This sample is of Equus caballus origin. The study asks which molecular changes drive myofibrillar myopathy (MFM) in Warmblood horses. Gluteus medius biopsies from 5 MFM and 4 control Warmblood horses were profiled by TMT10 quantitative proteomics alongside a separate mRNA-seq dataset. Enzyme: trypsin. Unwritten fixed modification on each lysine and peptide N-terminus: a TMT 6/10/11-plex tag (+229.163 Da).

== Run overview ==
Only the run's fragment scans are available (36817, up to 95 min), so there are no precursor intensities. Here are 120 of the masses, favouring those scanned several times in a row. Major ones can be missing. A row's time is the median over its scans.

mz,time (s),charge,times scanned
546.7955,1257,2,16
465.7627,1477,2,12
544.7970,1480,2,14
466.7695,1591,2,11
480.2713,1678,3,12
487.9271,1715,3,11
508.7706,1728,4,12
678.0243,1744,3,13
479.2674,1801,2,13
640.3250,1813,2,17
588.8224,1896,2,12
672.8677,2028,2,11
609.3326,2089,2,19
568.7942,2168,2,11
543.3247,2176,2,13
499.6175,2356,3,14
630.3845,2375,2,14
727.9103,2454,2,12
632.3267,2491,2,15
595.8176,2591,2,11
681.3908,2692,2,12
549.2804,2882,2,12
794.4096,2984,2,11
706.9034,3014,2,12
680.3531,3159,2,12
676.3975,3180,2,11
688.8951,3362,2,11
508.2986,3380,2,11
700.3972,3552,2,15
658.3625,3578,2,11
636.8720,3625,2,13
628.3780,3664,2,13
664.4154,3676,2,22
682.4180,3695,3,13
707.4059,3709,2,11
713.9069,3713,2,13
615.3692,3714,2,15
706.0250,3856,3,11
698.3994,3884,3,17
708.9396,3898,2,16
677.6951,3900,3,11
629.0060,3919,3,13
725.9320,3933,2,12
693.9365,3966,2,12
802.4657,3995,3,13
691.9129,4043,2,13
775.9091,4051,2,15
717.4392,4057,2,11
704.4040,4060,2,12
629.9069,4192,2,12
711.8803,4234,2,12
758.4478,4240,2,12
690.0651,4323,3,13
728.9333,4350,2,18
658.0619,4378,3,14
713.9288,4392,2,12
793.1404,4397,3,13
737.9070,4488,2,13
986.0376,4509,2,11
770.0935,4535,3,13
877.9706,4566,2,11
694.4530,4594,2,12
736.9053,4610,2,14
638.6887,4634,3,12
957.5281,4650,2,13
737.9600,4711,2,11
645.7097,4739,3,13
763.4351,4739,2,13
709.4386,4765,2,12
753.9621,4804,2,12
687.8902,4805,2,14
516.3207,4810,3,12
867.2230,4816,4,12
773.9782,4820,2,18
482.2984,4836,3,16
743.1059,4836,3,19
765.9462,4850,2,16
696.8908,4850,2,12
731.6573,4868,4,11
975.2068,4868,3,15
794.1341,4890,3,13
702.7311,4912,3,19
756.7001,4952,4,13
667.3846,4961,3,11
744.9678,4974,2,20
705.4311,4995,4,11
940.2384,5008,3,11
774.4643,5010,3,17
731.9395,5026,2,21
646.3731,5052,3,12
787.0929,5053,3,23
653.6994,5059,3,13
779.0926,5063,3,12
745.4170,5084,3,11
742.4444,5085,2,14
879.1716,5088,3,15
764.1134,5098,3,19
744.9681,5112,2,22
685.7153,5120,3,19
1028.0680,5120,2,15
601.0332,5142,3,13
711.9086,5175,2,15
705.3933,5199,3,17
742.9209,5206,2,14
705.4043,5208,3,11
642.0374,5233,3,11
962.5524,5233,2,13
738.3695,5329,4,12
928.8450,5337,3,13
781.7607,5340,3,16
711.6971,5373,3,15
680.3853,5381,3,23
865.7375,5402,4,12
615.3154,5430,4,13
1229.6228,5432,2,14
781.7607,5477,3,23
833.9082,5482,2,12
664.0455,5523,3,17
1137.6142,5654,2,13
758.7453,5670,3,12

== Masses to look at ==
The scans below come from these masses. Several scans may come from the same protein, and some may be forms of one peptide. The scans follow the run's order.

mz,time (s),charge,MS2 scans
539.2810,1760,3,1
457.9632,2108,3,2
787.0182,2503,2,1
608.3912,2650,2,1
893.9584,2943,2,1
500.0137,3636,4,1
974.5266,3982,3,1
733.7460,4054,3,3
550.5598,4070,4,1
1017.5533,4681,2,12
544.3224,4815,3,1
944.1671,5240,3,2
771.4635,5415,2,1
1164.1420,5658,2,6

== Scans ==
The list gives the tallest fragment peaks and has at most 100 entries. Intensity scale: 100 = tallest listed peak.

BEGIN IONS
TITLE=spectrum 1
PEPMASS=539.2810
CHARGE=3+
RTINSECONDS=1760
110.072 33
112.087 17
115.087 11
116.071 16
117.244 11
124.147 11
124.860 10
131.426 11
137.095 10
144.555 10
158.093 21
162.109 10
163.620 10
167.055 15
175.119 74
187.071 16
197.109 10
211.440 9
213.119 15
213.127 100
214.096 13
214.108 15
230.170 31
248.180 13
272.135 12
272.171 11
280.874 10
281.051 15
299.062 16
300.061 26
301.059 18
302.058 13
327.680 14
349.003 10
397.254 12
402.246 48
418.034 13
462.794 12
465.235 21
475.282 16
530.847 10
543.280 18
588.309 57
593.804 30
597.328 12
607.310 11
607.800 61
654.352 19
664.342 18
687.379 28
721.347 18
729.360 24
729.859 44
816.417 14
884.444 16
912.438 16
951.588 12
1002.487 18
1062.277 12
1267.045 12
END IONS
Peak assignments: 175.119 (y1 +R) | 402.246 (y3 +LN) | 588.309 (y5 +GE) | 687.379 (y6 +V) | 816.417 (y7 +E) | 1002.487 (y9 +GE) | 465.235 (b7(2+)) | 543.280 (b9(2+) +VG) | 607.800 (b10(2+) +E) | 664.342 (b11(2+) +L) | 158.093 (y1-NH3) | 272.135 (y2-NH3) | 597.328 (b4-NH3) | 654.352 (b5-NH3) | 327.680 (b5-NH3(2+)) | 912.438 (b7-NH3) | 112.087 (immonium R-NH3) | 230.170 (whole tag)
Peptide call: GGNRGEEVGELNR
Reliability: confident, 99%

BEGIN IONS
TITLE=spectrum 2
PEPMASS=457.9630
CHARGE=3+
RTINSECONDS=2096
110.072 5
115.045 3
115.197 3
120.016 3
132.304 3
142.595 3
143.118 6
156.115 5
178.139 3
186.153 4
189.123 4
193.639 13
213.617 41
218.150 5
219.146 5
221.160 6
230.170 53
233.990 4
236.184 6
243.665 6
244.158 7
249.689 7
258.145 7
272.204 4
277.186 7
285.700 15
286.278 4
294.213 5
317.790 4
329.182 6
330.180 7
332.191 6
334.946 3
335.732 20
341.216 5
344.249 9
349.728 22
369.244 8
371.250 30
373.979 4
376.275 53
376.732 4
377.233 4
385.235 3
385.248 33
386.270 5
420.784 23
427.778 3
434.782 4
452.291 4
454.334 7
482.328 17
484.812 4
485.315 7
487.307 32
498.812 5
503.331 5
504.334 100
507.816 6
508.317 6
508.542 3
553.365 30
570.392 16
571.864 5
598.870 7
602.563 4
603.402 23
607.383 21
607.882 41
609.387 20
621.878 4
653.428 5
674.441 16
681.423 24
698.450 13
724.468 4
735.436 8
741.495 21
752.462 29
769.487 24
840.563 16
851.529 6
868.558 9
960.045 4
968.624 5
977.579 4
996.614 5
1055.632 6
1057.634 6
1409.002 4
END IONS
Peak assignments: 376.275 (y1 +K) | 504.334 (y2 +Q) | 603.402 (y3 +V) | 674.441 (y4 +A) | 386.270 (b1 +R) | 193.639 (b1(2+)) | 570.392 (b3 +IA) | 285.700 (b3(2+)) | 698.450 (b4 +Q) | 349.728 (b4(2+)) | 769.487 (b5 +A) | 385.248 (b5(2+)) | 868.558 (b6 +V) | 434.782 (b6(2+)) | 996.614 (b7 +Q) | 498.812 (b7(2+)) | 487.307 (y2-NH3) | 244.158 (y2-NH3(2+)) | 482.328 (b2-NH3) | 553.365 (b3-NH3) | 277.186 (b3-NH3(2+)) | 681.423 (b4-NH3) | 341.216 (b4-NH3(2+)) | 752.462 (b5-NH3) | 376.732 (b5-NH3(2+)) | 851.529 (b6-NH3) | 741.495 (a5) | 840.563 (a6) | 968.624 (a7) | 452.291 (parent-NH3(3+)) | 230.170 (whole tag)
Peptide call: RIAQAVQK
Reliability: confident, 99%

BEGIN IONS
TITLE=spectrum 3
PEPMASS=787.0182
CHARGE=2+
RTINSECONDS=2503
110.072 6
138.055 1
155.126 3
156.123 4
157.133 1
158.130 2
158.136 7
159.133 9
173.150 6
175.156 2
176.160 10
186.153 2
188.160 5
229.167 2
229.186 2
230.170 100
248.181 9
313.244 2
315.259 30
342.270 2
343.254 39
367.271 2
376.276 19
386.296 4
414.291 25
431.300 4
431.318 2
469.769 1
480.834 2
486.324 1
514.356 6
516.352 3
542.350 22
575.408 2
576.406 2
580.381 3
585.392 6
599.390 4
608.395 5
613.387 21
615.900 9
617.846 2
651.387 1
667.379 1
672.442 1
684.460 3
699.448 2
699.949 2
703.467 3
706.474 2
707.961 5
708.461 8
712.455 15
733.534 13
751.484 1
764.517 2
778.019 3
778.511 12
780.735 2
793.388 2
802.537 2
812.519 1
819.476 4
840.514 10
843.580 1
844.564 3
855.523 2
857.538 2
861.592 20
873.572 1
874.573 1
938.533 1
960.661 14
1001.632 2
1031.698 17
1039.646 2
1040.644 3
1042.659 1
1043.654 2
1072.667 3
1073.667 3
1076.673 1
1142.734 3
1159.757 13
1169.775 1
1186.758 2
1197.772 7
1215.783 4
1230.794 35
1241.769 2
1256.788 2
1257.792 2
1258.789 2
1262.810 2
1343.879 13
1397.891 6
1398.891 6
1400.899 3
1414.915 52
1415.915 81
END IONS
Peak assignments: 376.276 (y1 +K) | 733.534 (y2 +K) | 861.592 (y3 +Q) | 960.661 (y4 +V) | 480.834 (y4(2+)) | 1031.698 (y5 +A) | 516.352 (y5(2+)) | 1159.757 (y6 +Q) | 580.381 (y6(2+)) | 1230.794 (y7 +A) | 615.900 (y7(2+)) | 343.254 (b1 +I) | 414.291 (b2 +A) | 542.350 (b3 +Q) | 613.387 (b4 +A) | 712.455 (b5 +V) | 840.514 (b6 +Q) | 1197.772 (b7 +K) | 599.390 (b7(2+)) | 843.580 (y3-H2O) | 844.564 (y3-NH3) | 1142.734 (y6-NH3) | 315.259 (a1) | 386.296 (a2) | 514.356 (a3) | 585.392 (a4) | 684.460 (a5) | 812.519 (a6) | 1169.775 (a7) | 778.019 (parent-H2O(2+)) | 778.511 (parent-NH3(2+)) | 486.324 (internal-QK) | 230.170 (whole tag)
Peptide call: IAQAVQKK
Reliability: confident, 99%

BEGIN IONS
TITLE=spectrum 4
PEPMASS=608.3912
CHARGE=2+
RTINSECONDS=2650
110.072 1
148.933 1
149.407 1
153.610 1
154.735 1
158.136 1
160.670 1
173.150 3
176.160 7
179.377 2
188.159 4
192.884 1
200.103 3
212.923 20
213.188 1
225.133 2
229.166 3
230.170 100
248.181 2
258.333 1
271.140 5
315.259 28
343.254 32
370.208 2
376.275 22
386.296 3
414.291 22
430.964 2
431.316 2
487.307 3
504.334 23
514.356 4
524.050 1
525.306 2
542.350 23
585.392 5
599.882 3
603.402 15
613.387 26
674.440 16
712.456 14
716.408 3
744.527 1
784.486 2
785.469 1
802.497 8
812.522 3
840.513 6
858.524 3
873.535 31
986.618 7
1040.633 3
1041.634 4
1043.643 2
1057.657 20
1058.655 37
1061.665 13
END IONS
Against scan 2, this peptide measures about 156.10 Da lighter. The peaks in common include that scan's y1, y2, y3 and y4. Shifted by that mass: scan 2's b3 to 414.291 (b2 here), b4 to 542.350 (b3 here), b5 to 613.387 (b4 here), b6 to 712.456 (b5 here), b7 to 840.513 (b6 here).
Peak assignments: 376.275 (y1 +K) | 504.334 (y2 +Q) | 603.402 (y3 +V) | 674.440 (y4 +A) | 802.497 (y5 +Q) | 873.535 (y6 +A) | 343.254 (b1 +I) | 414.291 (b2 +A) | 542.350 (b3 +Q) | 613.387 (b4 +A) | 712.456 (b5 +V) | 840.513 (b6 +Q) | 487.307 (y2-NH3) | 585.392 (y3-H2O) | 785.469 (y5-NH3) | 315.259 (a1) | 386.296 (a2) | 514.356 (a3) | 812.522 (a6) | 599.882 (parent-NH3(2+)) | 200.103 (internal-AQ) | 271.140 (internal-AQA) | 370.208 (internal-AQAV) | 230.170 (whole tag)
Peptide call: IAQAVQK
Reliability: confident, 99%

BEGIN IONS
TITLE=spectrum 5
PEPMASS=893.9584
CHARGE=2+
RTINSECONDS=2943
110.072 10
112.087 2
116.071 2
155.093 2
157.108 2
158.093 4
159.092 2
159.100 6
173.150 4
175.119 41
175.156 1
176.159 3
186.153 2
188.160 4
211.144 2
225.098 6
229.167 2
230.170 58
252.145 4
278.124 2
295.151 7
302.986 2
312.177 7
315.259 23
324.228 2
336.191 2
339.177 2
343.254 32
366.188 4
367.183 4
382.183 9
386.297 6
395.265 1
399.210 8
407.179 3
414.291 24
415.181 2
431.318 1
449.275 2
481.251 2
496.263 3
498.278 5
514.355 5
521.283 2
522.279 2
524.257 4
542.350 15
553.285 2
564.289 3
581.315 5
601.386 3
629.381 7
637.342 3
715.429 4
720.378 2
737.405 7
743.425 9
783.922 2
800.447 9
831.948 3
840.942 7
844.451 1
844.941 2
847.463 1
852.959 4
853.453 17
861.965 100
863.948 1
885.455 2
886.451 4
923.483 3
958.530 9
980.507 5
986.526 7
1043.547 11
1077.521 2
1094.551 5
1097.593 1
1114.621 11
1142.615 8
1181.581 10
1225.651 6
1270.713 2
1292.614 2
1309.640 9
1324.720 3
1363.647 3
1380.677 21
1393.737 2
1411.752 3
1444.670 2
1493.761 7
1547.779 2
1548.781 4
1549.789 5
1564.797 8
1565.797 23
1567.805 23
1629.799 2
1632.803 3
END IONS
Peak assignments: 175.119 (y1 +R) | 312.177 (y2 +H) | 399.210 (y3 +S) | 498.278 (y4 +V) | 1444.670 (y13) | 343.254 (b1 +L) | 414.291 (b2 +A) | 542.350 (b3 +Q) | 629.381 (b4 +S) | 743.425 (b5 +N) | 800.447 (b6 +G) | 986.526 (b7 +W) | 1043.547 (b8 +G) | 1142.615 (b9 +V) | 157.108 (y1-H2O) | 158.093 (y1-NH3) | 295.151 (y2-NH3) | 382.183 (y3-NH3) | 481.251 (y4-NH3) | 581.315 (y5-CH4SO) | 737.405 (y7-CH4SO) | 923.483 (y8-CH4SO) | 980.507 (y9-CH4SO) | 1094.551 (y10-CH4SO) | 1181.581 (y11-CH4SO) | 1309.640 (y12-CH4SO) | 1380.677 (y13-CH4SO) | 1225.651 (b10-CH4SO) | 1324.720 (b11-CH4SO) | 1411.752 (b12-CH4SO) | 315.259 (a1) | 386.297 (a2) | 514.355 (a3) | 601.386 (a4) | 715.429 (a5) | 958.530 (a7) | 1114.621 (a9) | 861.965 (parent-CH4SO(2+)) | 885.455 (parent-NH3(2+)) | 110.072 (immonium H) | 112.087 (immonium R-NH3) | 159.092 (immonium W) | 230.170 (whole tag)
Peptide call: LAQSNGWGVM(ox)VSHR
Reliability: confident, 99%

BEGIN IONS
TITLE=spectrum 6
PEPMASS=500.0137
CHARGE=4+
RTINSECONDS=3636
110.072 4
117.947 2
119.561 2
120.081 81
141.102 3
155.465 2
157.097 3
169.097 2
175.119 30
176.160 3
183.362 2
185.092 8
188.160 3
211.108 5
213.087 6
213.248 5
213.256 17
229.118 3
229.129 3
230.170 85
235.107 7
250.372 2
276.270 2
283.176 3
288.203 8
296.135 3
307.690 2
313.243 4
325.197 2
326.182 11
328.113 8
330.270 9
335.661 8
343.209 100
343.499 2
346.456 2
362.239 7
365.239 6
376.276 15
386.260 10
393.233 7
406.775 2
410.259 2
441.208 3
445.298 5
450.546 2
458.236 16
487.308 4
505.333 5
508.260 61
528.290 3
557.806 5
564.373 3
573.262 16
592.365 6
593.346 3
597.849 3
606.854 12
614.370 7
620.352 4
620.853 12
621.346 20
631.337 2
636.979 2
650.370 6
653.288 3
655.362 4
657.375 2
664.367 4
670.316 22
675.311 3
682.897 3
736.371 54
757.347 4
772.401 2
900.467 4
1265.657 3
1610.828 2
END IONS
Peak assignments: 175.119 (y1 +R) | 343.209 (y3 +PA) | 458.236 (y4 +D) | 573.262 (y5 +D) | 670.316 (y6 +P) | 335.661 (y6(2+)) | 757.347 (y7 +S) | 557.806 (y8(2+) +K) | 631.337 (y9(2+) +F) | 393.233 (b1 +Y) | 508.260 (b2 +D) | 621.346 (b3 +L) | 736.371 (b4 +D) | 620.853 (b6(2+) +FK) | 664.367 (b7(2+) +S) | 229.129 (y2-NH3) | 325.197 (y3-H2O) | 326.182 (y3-NH3) | 441.208 (y4-NH3) | 653.288 (y6-NH3) | 655.362 (b7-H2O(2+)) | 365.239 (a1) | 593.346 (a3) | 141.102 (internal-PA-CO) | 157.097 (internal-SP-CO) | 169.097 (internal-PA) | 185.092 (internal-SP) | 213.087 (internal-PD) | 229.118 (internal-DL) | 328.113 (internal-PDD) | 445.298 (internal-KS) | 505.333 (internal-FK) | 592.365 (internal-FKS) | 620.352 (internal-DFK) | 657.375 (internal-KSPD) | 120.081 (immonium F) | 230.170 (whole tag)
Peptide call: YDLDFKSPDDPAR
Reliability: confident, 99%

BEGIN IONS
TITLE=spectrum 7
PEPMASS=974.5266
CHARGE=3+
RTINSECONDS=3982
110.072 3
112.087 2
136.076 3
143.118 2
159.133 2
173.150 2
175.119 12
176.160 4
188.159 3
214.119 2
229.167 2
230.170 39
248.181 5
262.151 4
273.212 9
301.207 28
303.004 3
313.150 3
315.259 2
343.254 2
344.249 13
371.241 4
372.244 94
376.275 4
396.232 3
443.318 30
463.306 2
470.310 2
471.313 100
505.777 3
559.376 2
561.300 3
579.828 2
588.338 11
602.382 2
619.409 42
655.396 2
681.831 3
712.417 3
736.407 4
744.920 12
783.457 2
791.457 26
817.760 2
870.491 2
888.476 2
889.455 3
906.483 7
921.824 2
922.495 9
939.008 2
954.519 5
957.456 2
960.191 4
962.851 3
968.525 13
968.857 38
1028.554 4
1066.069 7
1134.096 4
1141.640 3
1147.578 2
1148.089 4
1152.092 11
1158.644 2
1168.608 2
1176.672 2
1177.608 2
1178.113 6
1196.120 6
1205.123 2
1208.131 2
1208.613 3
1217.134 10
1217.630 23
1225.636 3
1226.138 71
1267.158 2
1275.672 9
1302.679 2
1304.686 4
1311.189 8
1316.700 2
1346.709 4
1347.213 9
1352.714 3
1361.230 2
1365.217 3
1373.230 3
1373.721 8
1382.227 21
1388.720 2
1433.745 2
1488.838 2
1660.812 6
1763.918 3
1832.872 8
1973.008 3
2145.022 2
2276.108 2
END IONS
Peak assignments: 175.119 (y1 +R) | 262.151 (y2 +S) | 619.409 (y3 +K) | 791.457 (y5 +GD) | 396.232 (y5(2+)) | 906.483 (y6 +D) | 588.338 (y8(2+) +LR) | 1488.838 (y11 +ALE) | 744.920 (y11(2+)) | 1134.096 (y19(2+)) | 1177.608 (y20(2+) +S) | 1226.138 (y21(2+) +P) | 817.760 (y21(3+)) | 1275.672 (y22(2+) +V) | 1311.189 (y23(2+) +A) | 301.207 (b1 +A) | 372.244 (b2 +A) | 471.313 (b3 +V) | 655.396 (b5 +PS) | 712.417 (b6 +G) | 783.457 (b7 +A) | 870.491 (b8 +S) | 1028.554 (b10 +TG) | 1141.640 (b11 +I) | 1433.745 (b13 +YE) | 1066.069 (b19(2+)) | 1152.092 (b21(2+) +GD) | 602.382 (y3-NH3) | 888.476 (y6-H2O) | 889.455 (y6-NH3) | 1158.644 (y8-NH3) | 579.828 (y8-NH3(2+)) | 736.407 (y11-NH3(2+)) | 1763.918 (y13-NH3) | 939.008 (y14-NH3(2+)) | 1168.608 (y20-H2O(2+)) | 1217.134 (y21-H2O(2+)) | 1217.630 (y21-NH3(2+)) | 1267.158 (y22-NH3(2+)) | 1302.679 (y23-NH3(2+)) | 1365.217 (b23-H2O(2+)) | 273.212 (a1) | 344.249 (a2) | 443.318 (a3) | 968.525 (parent-H2O(3+)) | 968.857 (parent-NH3(3+)) | 313.150 (internal-PSGA) | 112.087 (immonium R-NH3) | 136.076 (immonium Y) | 230.170 (whole tag) | 1178.113 (y20(2+) M+1)
Peptide call: AAVPSGASTGIYEALELRDGDKSR
Reliability: confident, 99%

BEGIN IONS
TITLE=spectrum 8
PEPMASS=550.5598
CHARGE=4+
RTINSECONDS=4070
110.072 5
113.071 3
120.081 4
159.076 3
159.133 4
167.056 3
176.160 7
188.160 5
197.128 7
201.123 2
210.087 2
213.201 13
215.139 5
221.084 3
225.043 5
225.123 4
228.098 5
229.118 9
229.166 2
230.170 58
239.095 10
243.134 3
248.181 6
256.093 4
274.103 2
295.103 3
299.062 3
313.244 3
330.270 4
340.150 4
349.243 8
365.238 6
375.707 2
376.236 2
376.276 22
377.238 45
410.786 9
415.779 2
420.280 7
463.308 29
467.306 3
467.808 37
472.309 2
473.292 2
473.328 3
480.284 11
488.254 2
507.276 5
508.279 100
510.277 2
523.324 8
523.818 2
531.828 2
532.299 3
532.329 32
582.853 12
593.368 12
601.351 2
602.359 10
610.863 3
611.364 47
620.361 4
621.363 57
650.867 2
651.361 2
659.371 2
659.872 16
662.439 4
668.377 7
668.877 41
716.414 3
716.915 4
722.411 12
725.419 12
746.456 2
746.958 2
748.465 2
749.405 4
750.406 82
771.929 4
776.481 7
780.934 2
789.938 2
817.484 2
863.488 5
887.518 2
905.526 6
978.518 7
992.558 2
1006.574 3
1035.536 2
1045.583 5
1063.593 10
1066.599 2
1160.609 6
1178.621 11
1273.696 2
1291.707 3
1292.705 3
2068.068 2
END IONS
Peak assignments: 376.276 (y1 +K) | 463.308 (y2 +S) | 410.786 (y3(2+) +K) | 467.808 (y4(2+) +N) | 532.329 (y5(2+) +E) | 582.853 (y6(2+) +T) | 611.364 (y7(2+) +G) | 668.877 (y8(2+) +D) | 725.419 (y9(2+) +L) | 789.938 (y10(2+) +E) | 377.238 (b1 +F) | 508.279 (b2 +M) | 621.363 (b3 +I) | 750.406 (b4 +E) | 863.488 (b5 +L) | 978.518 (b6 +D) | 1035.536 (b7 +G) | 523.324 (y5-H2O(2+)) | 523.818 (y5-NH3(2+)) | 602.359 (y7-H2O(2+)) | 659.872 (y8-H2O(2+)) | 716.414 (y9-H2O(2+)) | 780.934 (y10-H2O(2+)) | 349.243 (a1) | 480.284 (a2) | 593.368 (a3) | 722.411 (a4) | 159.076 (internal-GT) | 201.123 (internal-LD-CO) | 215.139 (internal-IE-CO) | 225.123 (internal-IE-H2O) | 229.118 (internal-LD) | 243.134 (internal-IE) | 256.093 (internal-DGT-H2O) | 274.103 (internal-DGT) | 472.309 (internal-NK) | 601.351 (internal-ENK) | 120.081 (immonium F) | 230.170 (whole tag) | 716.915 (y9-H2O(2+) M+1)
Peptide call: FMIELDGTENKSK
Reliability: confident, 99%

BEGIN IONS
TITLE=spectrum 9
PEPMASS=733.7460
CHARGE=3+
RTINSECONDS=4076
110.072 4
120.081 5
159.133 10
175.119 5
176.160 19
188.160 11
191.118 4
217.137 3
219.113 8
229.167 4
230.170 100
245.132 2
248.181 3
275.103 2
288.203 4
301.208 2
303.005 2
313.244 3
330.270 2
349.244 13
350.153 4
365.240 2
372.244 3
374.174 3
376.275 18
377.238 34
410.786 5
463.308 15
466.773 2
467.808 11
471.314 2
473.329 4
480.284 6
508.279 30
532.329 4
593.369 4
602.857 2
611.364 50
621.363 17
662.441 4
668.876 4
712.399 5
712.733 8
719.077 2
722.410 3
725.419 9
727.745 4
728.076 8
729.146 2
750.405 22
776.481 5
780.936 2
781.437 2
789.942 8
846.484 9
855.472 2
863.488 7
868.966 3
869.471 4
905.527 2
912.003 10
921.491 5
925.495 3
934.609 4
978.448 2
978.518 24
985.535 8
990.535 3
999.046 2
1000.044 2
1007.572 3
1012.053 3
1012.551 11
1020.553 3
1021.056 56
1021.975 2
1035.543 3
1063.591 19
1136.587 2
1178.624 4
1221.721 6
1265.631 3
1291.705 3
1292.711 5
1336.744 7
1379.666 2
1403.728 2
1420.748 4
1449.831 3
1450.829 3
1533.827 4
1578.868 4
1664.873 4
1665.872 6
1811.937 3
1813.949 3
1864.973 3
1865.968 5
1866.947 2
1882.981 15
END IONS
The same neutral mass as scan 8, at another charge and at about the same time. The peaks in common include that scan's y2, y3(2+), y4(2+), y5(2+), y7(2+), y8(2+), y9(2+) and y10(2+).
Peak assignments: 376.275 (y1 +K) | 463.308 (y2 +S) | 410.786 (y3(2+) +K) | 934.609 (y4 +N) | 467.808 (y4(2+)) | 532.329 (y5(2+) +E) | 1221.721 (y7 +GT) | 611.364 (y7(2+)) | 1336.744 (y8 +D) | 668.876 (y8(2+)) | 1449.831 (y9 +L) | 725.419 (y9(2+)) | 1578.868 (y10 +E) | 789.942 (y10(2+)) | 846.484 (y11(2+) +I) | 912.003 (y12(2+) +M) | 377.238 (b1 +F) | 508.279 (b2 +M) | 621.363 (b3 +I) | 750.405 (b4 +E) | 863.488 (b5 +L) | 978.518 (b6 +D) | 1035.543 (b7 +G) | 1136.587 (b8 +T) | 1265.631 (b9 +E) | 1379.666 (b10 +N) | 868.966 (b11(2+) +K) | 602.857 (y7-NH3(2+)) | 780.936 (y10-H2O(2+)) | 349.244 (a1) | 480.284 (a2) | 593.369 (a3) | 722.410 (a4) | 727.745 (parent-H2O(3+)) | 728.076 (parent-NH3(3+)) | 217.137 (internal-MI-CO) | 245.132 (internal-MI) | 374.174 (internal-MIE) | 120.081 (immonium F) | 230.170 (whole tag) | 781.437 (y10-H2O(2+) M+1) | 869.471 (b11(2+) M+1) | 1450.829 (y9 M+1)
Peptide call: FMIELDGTENKSK
Reliability: confident, 99%

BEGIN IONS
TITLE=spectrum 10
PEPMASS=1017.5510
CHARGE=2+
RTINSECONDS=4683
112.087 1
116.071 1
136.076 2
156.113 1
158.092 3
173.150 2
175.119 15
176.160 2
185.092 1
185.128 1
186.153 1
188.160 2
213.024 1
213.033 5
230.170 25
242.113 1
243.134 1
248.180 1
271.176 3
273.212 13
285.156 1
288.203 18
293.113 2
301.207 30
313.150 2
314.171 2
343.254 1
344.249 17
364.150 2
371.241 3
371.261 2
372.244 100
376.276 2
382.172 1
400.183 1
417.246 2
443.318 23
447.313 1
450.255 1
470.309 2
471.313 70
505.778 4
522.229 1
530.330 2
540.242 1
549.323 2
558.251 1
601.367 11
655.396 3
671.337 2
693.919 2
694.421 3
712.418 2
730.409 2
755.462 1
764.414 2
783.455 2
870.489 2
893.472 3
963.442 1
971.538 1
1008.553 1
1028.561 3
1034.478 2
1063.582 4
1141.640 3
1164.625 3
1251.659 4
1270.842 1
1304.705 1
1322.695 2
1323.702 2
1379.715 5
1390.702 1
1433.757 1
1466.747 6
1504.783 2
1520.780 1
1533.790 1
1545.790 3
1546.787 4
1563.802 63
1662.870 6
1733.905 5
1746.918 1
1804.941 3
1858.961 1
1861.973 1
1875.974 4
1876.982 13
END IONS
Compared with scan 7, the neutral mass is about 887.47 Da lighter. Shared peaks include that scan's b5, b6, b7, b8, b10, b11, b13 and y1. Moved by the same mass: that scan's y11 to 601.367 (y5 here).
Peak assignments: 175.119 (y1 +R) | 288.203 (y2 +L) | 417.246 (y3 +E) | 530.330 (y4 +L) | 601.367 (y5 +A) | 730.409 (y6 +E) | 893.472 (y7 +Y) | 1063.582 (y9 +GI) | 1164.625 (y10 +T) | 1251.659 (y11 +S) | 1322.695 (y12 +A) | 1379.715 (y13 +G) | 1466.747 (y14 +S) | 1563.802 (y15 +P) | 1662.870 (y16 +V) | 1733.905 (y17 +A) | 301.207 (b1 +A) | 372.244 (b2 +A) | 471.313 (b3 +V) | 655.396 (b5 +PS) | 712.418 (b6 +G) | 783.455 (b7 +A) | 870.489 (b8 +S) | 971.538 (b9 +T) | 1028.561 (b10 +G) | 1141.640 (b11 +I) | 1304.705 (b12 +Y) | 1433.757 (b13 +E) | 1504.783 (b14 +A) | 1746.918 (b16 +LE) | 158.092 (y1-NH3) | 271.176 (y2-NH3) | 1545.790 (y15-H2O) | 1546.787 (y15-NH3) | 273.212 (a1) | 344.249 (a2) | 443.318 (a3) | 755.462 (a7) | 1008.553 (parent-H2O(2+)) | 185.092 (internal-PS) | 185.128 (internal-AL) | 242.113 (internal-PSG) | 243.134 (internal-LE) | 293.113 (internal-YE) | 313.150 (internal-PSGA) | 314.171 (internal-EAL) | 364.150 (internal-YEA) | 400.183 (internal-PSGAS) | 112.087 (immonium R-NH3) | 136.076 (immonium Y) | 230.170 (whole tag) | 1323.702 (y12 M+1)
Peptide call: AAVPSGASTGIYEALELR
Reliability: confident, 99%

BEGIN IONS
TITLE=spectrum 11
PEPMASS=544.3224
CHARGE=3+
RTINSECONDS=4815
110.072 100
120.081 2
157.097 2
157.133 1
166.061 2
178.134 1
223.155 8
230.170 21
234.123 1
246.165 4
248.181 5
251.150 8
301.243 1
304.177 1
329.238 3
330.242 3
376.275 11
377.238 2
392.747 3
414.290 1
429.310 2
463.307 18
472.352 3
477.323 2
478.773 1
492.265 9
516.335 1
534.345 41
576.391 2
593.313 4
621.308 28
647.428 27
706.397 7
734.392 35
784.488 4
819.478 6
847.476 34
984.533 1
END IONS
Peak assignments: 376.275 (y1 +K) | 463.307 (y2 +S) | 534.345 (y3 +A) | 647.428 (y4 +L) | 784.488 (y5 +H) | 392.747 (y5(2+)) | 377.238 (b1 +F) | 492.265 (b2 +D) | 621.308 (b3 +E) | 734.392 (b4 +L) | 847.476 (b5 +L) | 984.533 (b6 +H) | 223.155 (y2-H2O(2+)) | 516.335 (y3-H2O) | 593.313 (a3) | 706.397 (a4) | 819.478 (a5) | 251.150 (internal-LH) | 477.323 (internal-LLHL) | 110.072 (immonium H) | 120.081 (immonium F) | 230.170 (whole tag)
Peptide call: FDELLHLASK
Reliability: confident, 99%

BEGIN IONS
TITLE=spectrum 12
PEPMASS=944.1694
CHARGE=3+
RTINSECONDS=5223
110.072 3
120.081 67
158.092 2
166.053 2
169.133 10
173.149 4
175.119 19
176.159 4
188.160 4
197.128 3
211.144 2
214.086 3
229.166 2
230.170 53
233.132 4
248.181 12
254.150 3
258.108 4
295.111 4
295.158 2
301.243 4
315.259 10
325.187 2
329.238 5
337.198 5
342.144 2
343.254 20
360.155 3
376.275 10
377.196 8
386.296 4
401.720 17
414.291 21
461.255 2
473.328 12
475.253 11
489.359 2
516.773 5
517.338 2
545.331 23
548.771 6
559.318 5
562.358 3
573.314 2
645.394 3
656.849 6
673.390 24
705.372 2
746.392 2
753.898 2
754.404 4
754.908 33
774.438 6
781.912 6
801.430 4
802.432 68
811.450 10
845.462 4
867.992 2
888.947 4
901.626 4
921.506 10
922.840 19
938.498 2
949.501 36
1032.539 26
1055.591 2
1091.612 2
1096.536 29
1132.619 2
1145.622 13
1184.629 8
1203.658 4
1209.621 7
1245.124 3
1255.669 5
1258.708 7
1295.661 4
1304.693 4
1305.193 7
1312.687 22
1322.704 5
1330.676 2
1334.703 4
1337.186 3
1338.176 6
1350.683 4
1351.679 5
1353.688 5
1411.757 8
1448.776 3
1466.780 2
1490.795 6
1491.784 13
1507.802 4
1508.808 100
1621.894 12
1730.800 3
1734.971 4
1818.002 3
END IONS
Peak assignments: 175.119 (y1 +R) | 377.196 (y3 +AM) | 1184.629 (y8) | 1255.669 (y9 +A) | 1312.687 (y10 +G) | 656.849 (y10(2+)) | 1411.757 (y11 +V) | 1508.808 (y12 +P) | 754.908 (y12(2+)) | 1621.894 (y13 +L) | 811.450 (y13(2+)) | 1734.971 (y14 +I) | 867.992 (y14(2+)) | 343.254 (b1 +L) | 414.291 (b2 +A) | 545.331 (b3 +M) | 673.390 (b4 +Q) | 802.432 (b5 +E) | 949.501 (b6 +F) | 1096.536 (b7 +M(ox)) | 1209.621 (b8 +I) | 1322.704 (b9 +L) | 158.092 (y1-NH3) | 1295.661 (y10-NH3) | 1490.795 (y12-H2O) | 1491.784 (y12-NH3) | 746.392 (y12-NH3(2+)) | 1818.002 (y15-CH4SO) | 1032.539 (b7-CH4SO) | 1145.622 (b8-CH4SO) | 1258.708 (b9-CH4SO) | 1304.693 (b9-H2O) | 315.259 (a1) | 386.296 (a2) | 517.338 (a3) | 645.394 (a4) | 774.438 (a5) | 921.506 (a6) | 922.840 (parent-CH4SO(3+)) | 938.498 (parent-NH3(3+)) | 169.133 (internal-PV-CO) | 197.128 (internal-PV) | 211.144 (internal-LP) | 254.150 (internal-PVG) | 258.108 (internal-QE) | 295.111 (internal-FM(ox)) | 325.187 (internal-PVGA) | 120.081 (immonium F) | 230.170 (whole tag)
Peptide call: LAMQEFM(ox)ILPVGASSFKEAMR
Reliability: confident, 99%

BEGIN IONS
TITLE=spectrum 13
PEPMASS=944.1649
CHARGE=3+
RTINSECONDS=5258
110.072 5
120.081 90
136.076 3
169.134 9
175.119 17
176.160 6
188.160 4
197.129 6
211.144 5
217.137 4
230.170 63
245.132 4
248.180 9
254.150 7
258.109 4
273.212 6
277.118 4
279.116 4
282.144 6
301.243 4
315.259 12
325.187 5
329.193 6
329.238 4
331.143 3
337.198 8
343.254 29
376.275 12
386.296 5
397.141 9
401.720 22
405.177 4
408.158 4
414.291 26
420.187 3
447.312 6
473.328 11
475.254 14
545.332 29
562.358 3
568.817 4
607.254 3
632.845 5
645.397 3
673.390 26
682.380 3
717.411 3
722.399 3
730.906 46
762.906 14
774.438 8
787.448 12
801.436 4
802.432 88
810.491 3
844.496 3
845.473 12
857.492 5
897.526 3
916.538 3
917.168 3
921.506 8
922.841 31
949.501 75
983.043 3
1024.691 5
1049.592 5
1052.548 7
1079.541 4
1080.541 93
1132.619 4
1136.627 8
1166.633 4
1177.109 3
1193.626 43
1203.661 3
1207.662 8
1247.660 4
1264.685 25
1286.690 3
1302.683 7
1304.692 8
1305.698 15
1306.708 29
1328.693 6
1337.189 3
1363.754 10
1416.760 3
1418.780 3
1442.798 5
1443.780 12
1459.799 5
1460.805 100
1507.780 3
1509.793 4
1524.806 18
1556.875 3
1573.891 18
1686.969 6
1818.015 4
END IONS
The same precursor as scan 12. A modification may sit on another residue here, which would move the fragments between the two sites. The peaks in common include that scan's b1, b2, b3, b4, b5, b6 and y1.
Peak assignments: 175.119 (y1 +R) | 1328.693 (y10) | 1524.806 (y12 +PV) | 762.906 (y12(2+)) | 343.254 (b1 +L) | 414.291 (b2 +A) | 545.332 (b3 +M) | 673.390 (b4 +Q) | 802.432 (b5 +E) | 949.501 (b6 +F) | 1080.541 (b7 +M) | 1193.626 (b8 +I) | 1306.708 (b9 +L) | 329.193 (y3-CH4SO) | 1049.592 (y7-CH4SO) | 1136.627 (y8-CH4SO) | 1207.662 (y9-CH4SO) | 1264.685 (y10-CH4SO) | 1363.754 (y11-CH4SO) | 1460.805 (y12-CH4SO) | 1507.780 (y12-NH3) | 730.906 (y12-CH4SO(2+)) | 1573.891 (y13-CH4SO) | 1686.969 (y14-CH4SO) | 1818.015 (y15-CH4SO) | 315.259 (a1) | 386.296 (a2) | 645.397 (a4) | 774.438 (a5) | 921.506 (a6) | 1052.548 (a7) | 922.841 (parent-CH4SO(3+)) | 169.134 (internal-PV-CO) | 197.129 (internal-PV) | 211.144 (internal-LP) | 217.137 (internal-MI-CO) | 245.132 (internal-MI) | 254.150 (internal-PVG) | 258.109 (internal-QE) | 277.118 (internal-EF) | 279.116 (internal-FM) | 325.187 (internal-PVGA) | 331.143 (internal-AMQ) | 405.177 (internal-QEF) | 408.158 (internal-EFM) | 120.081 (immonium F) | 230.170 (whole tag)
Peptide call: LAMQEFMILPVGASSFKEAM(ox)R
Reliability: confident, 99%

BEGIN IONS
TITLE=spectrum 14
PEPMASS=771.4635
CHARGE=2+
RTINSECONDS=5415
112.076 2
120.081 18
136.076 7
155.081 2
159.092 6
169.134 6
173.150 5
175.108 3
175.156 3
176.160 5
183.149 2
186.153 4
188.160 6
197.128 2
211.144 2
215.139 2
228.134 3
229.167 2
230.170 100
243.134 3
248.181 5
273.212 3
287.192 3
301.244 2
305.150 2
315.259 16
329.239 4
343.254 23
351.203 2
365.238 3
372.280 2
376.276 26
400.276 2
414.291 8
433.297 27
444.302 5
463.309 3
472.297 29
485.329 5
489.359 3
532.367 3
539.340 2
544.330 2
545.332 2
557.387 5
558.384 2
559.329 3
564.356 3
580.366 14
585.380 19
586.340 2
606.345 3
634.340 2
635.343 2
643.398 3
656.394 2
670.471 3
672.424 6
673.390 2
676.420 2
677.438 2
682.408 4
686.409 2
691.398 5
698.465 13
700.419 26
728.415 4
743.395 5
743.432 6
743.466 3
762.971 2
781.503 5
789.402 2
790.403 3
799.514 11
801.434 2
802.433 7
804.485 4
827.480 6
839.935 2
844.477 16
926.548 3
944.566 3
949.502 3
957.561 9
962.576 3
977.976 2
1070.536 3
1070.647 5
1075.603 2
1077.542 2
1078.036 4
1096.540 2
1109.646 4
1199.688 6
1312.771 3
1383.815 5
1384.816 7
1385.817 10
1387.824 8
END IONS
Peak assignments: 376.276 (y1 +K) | 433.297 (y2 +G) | 580.366 (y3 +F) | 743.432 (y4 +Y) | 844.477 (y5 +T) | 957.561 (y6 +L) | 1070.647 (y7 +L) | 1199.688 (y8 +E) | 343.254 (b1 +I) | 472.297 (b2 +E) | 585.380 (b3 +L) | 698.465 (b4 +L) | 799.514 (b5 +T) | 962.576 (b6 +Y) | 1109.646 (b7 +F) | 781.503 (b5-H2O) | 944.566 (b6-H2O) | 315.259 (a1) | 444.302 (a2) | 557.387 (a3) | 670.471 (a4) | 197.128 (internal-LT-H2O) | 215.139 (internal-LT) | 243.134 (internal-EL) | 120.081 (immonium F) | 136.076 (immonium Y) | 230.170 (whole tag) | 558.384 (a3 M+1)
Peptide call: IELLTYFGK
Reliability: confident, 99%

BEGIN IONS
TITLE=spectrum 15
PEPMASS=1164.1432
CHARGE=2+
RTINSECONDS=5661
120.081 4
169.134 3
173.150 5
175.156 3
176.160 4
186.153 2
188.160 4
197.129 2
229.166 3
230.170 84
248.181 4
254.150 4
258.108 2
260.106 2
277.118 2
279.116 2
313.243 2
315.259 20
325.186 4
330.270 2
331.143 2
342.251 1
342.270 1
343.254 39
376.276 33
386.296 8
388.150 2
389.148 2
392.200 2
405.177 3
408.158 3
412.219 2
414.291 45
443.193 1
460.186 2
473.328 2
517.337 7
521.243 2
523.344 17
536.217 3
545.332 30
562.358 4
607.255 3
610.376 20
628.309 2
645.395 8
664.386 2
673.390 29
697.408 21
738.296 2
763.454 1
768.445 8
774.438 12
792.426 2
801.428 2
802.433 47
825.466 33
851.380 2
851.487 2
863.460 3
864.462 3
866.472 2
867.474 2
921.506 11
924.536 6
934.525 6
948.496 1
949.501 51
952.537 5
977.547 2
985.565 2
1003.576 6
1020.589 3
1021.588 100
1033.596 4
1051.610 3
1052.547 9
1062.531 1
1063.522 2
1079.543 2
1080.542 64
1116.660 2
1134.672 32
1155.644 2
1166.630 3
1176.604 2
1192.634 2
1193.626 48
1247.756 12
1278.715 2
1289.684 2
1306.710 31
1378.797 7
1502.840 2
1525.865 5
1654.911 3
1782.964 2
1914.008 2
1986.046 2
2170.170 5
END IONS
Relative to scan 13, the neutral mass is about 503.20 Da lighter. Shared peaks include that scan's b2, b3, b4, b5, b6, b7, b8 and b9. Moved by the same mass: that scan's y12 to 1021.588 (y8 here).
Peak assignments: 376.276 (y1 +K) | 523.344 (y2 +F) | 610.376 (y3 +S) | 697.408 (y4 +S) | 768.445 (y5 +A) | 825.466 (y6 +G) | 924.536 (y7 +V) | 1021.588 (y8 +P) | 1134.672 (y9 +L) | 1247.756 (y10 +I) | 1378.797 (y11 +M) | 1525.865 (y12 +F) | 1654.911 (y13 +E) | 1782.964 (y14 +Q) | 1914.008 (y15 +M) | 343.254 (b1 +L) | 414.291 (b2 +A) | 545.332 (b3 +M) | 673.390 (b4 +Q) | 802.433 (b5 +E) | 949.501 (b6 +F) | 1080.542 (b7 +M) | 1193.626 (b8 +I) | 1306.710 (b9 +L) | 1502.840 (b11 +PV) | 1003.576 (y8-H2O) | 1116.660 (y9-H2O) | 948.496 (y15-H2O(2+)) | 1062.531 (b7-H2O) | 1063.522 (b7-NH3) | 1176.604 (b8-NH3) | 1289.684 (b9-NH3) | 315.259 (a1) | 386.296 (a2) | 517.337 (a3) | 645.395 (a4) | 774.438 (a5) | 921.506 (a6) | 1052.547 (a7) | 1278.715 (a9) | 1155.644 (parent-NH3(2+)) | 169.134 (internal-PV-CO) | 197.129 (internal-PV) | 254.150 (internal-PVG) | 258.108 (internal-QE) | 260.106 (internal-MQ) | 277.118 (internal-EF) | 279.116 (internal-FM) | 325.186 (internal-PVGA) | 331.143 (internal-AMQ) | 389.148 (internal-MQE) | 392.200 (internal-FMI) | 405.177 (internal-QEF) | 408.158 (internal-EFM) | 412.219 (internal-PVGAS) | 460.186 (internal-AMQE) | 521.243 (internal-EFMI) | 536.217 (internal-MQEF) | 120.081 (immonium F) | 230.170 (whole tag)
Peptide call: LAMQEFMILPVGASSFK
Reliability: confident, 99%

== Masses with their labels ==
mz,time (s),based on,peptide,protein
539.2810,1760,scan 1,GGNRGEEVGELNR,CNP
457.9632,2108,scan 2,RIAQAVQK,ENO3
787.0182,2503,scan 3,IAQAVQKK,ENO3
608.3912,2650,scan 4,IAQAVQK,ENO3
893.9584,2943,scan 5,LAQSNGWGVM(ox)VSHR,ENO3
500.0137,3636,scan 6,YDLDFKSPDDPAR,ENO3
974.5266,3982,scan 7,AAVPSGASTGIYEALELRDGDKSR,ENO3
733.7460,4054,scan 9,FMIELDGTENKSK,ENO3
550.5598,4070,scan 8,FMIELDGTENKSK,ENO3
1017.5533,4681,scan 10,AAVPSGASTGIYEALELR,ENO3
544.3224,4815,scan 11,FDELLHLASK,PANK4
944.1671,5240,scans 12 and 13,LAMQEFM(ox)ILPVGASSFKEAMR,ENO3
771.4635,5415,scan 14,IELLTYFGK,CNP
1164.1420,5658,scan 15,LAMQEFMILPVGASSFK,ENO3

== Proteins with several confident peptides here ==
- Scans 1 and 14: 2 peptides of 2',3'-cyclic-nucleotide 3'-phosphodiesterase (CNP, A0A5F5PLR4). These scans cover residues 267-275 and 388-400 of its 452 residues.
- Scans 2, 3, 4, 5, 6, 7, 8, 9, 10, 12, 13 and 15: 10 peptides of Beta-enolase (ENO3, F7C959). These scans cover residues 47-70, 107-119, 177-197, 271-283, 341-349 and 373-386 of its 448 residues.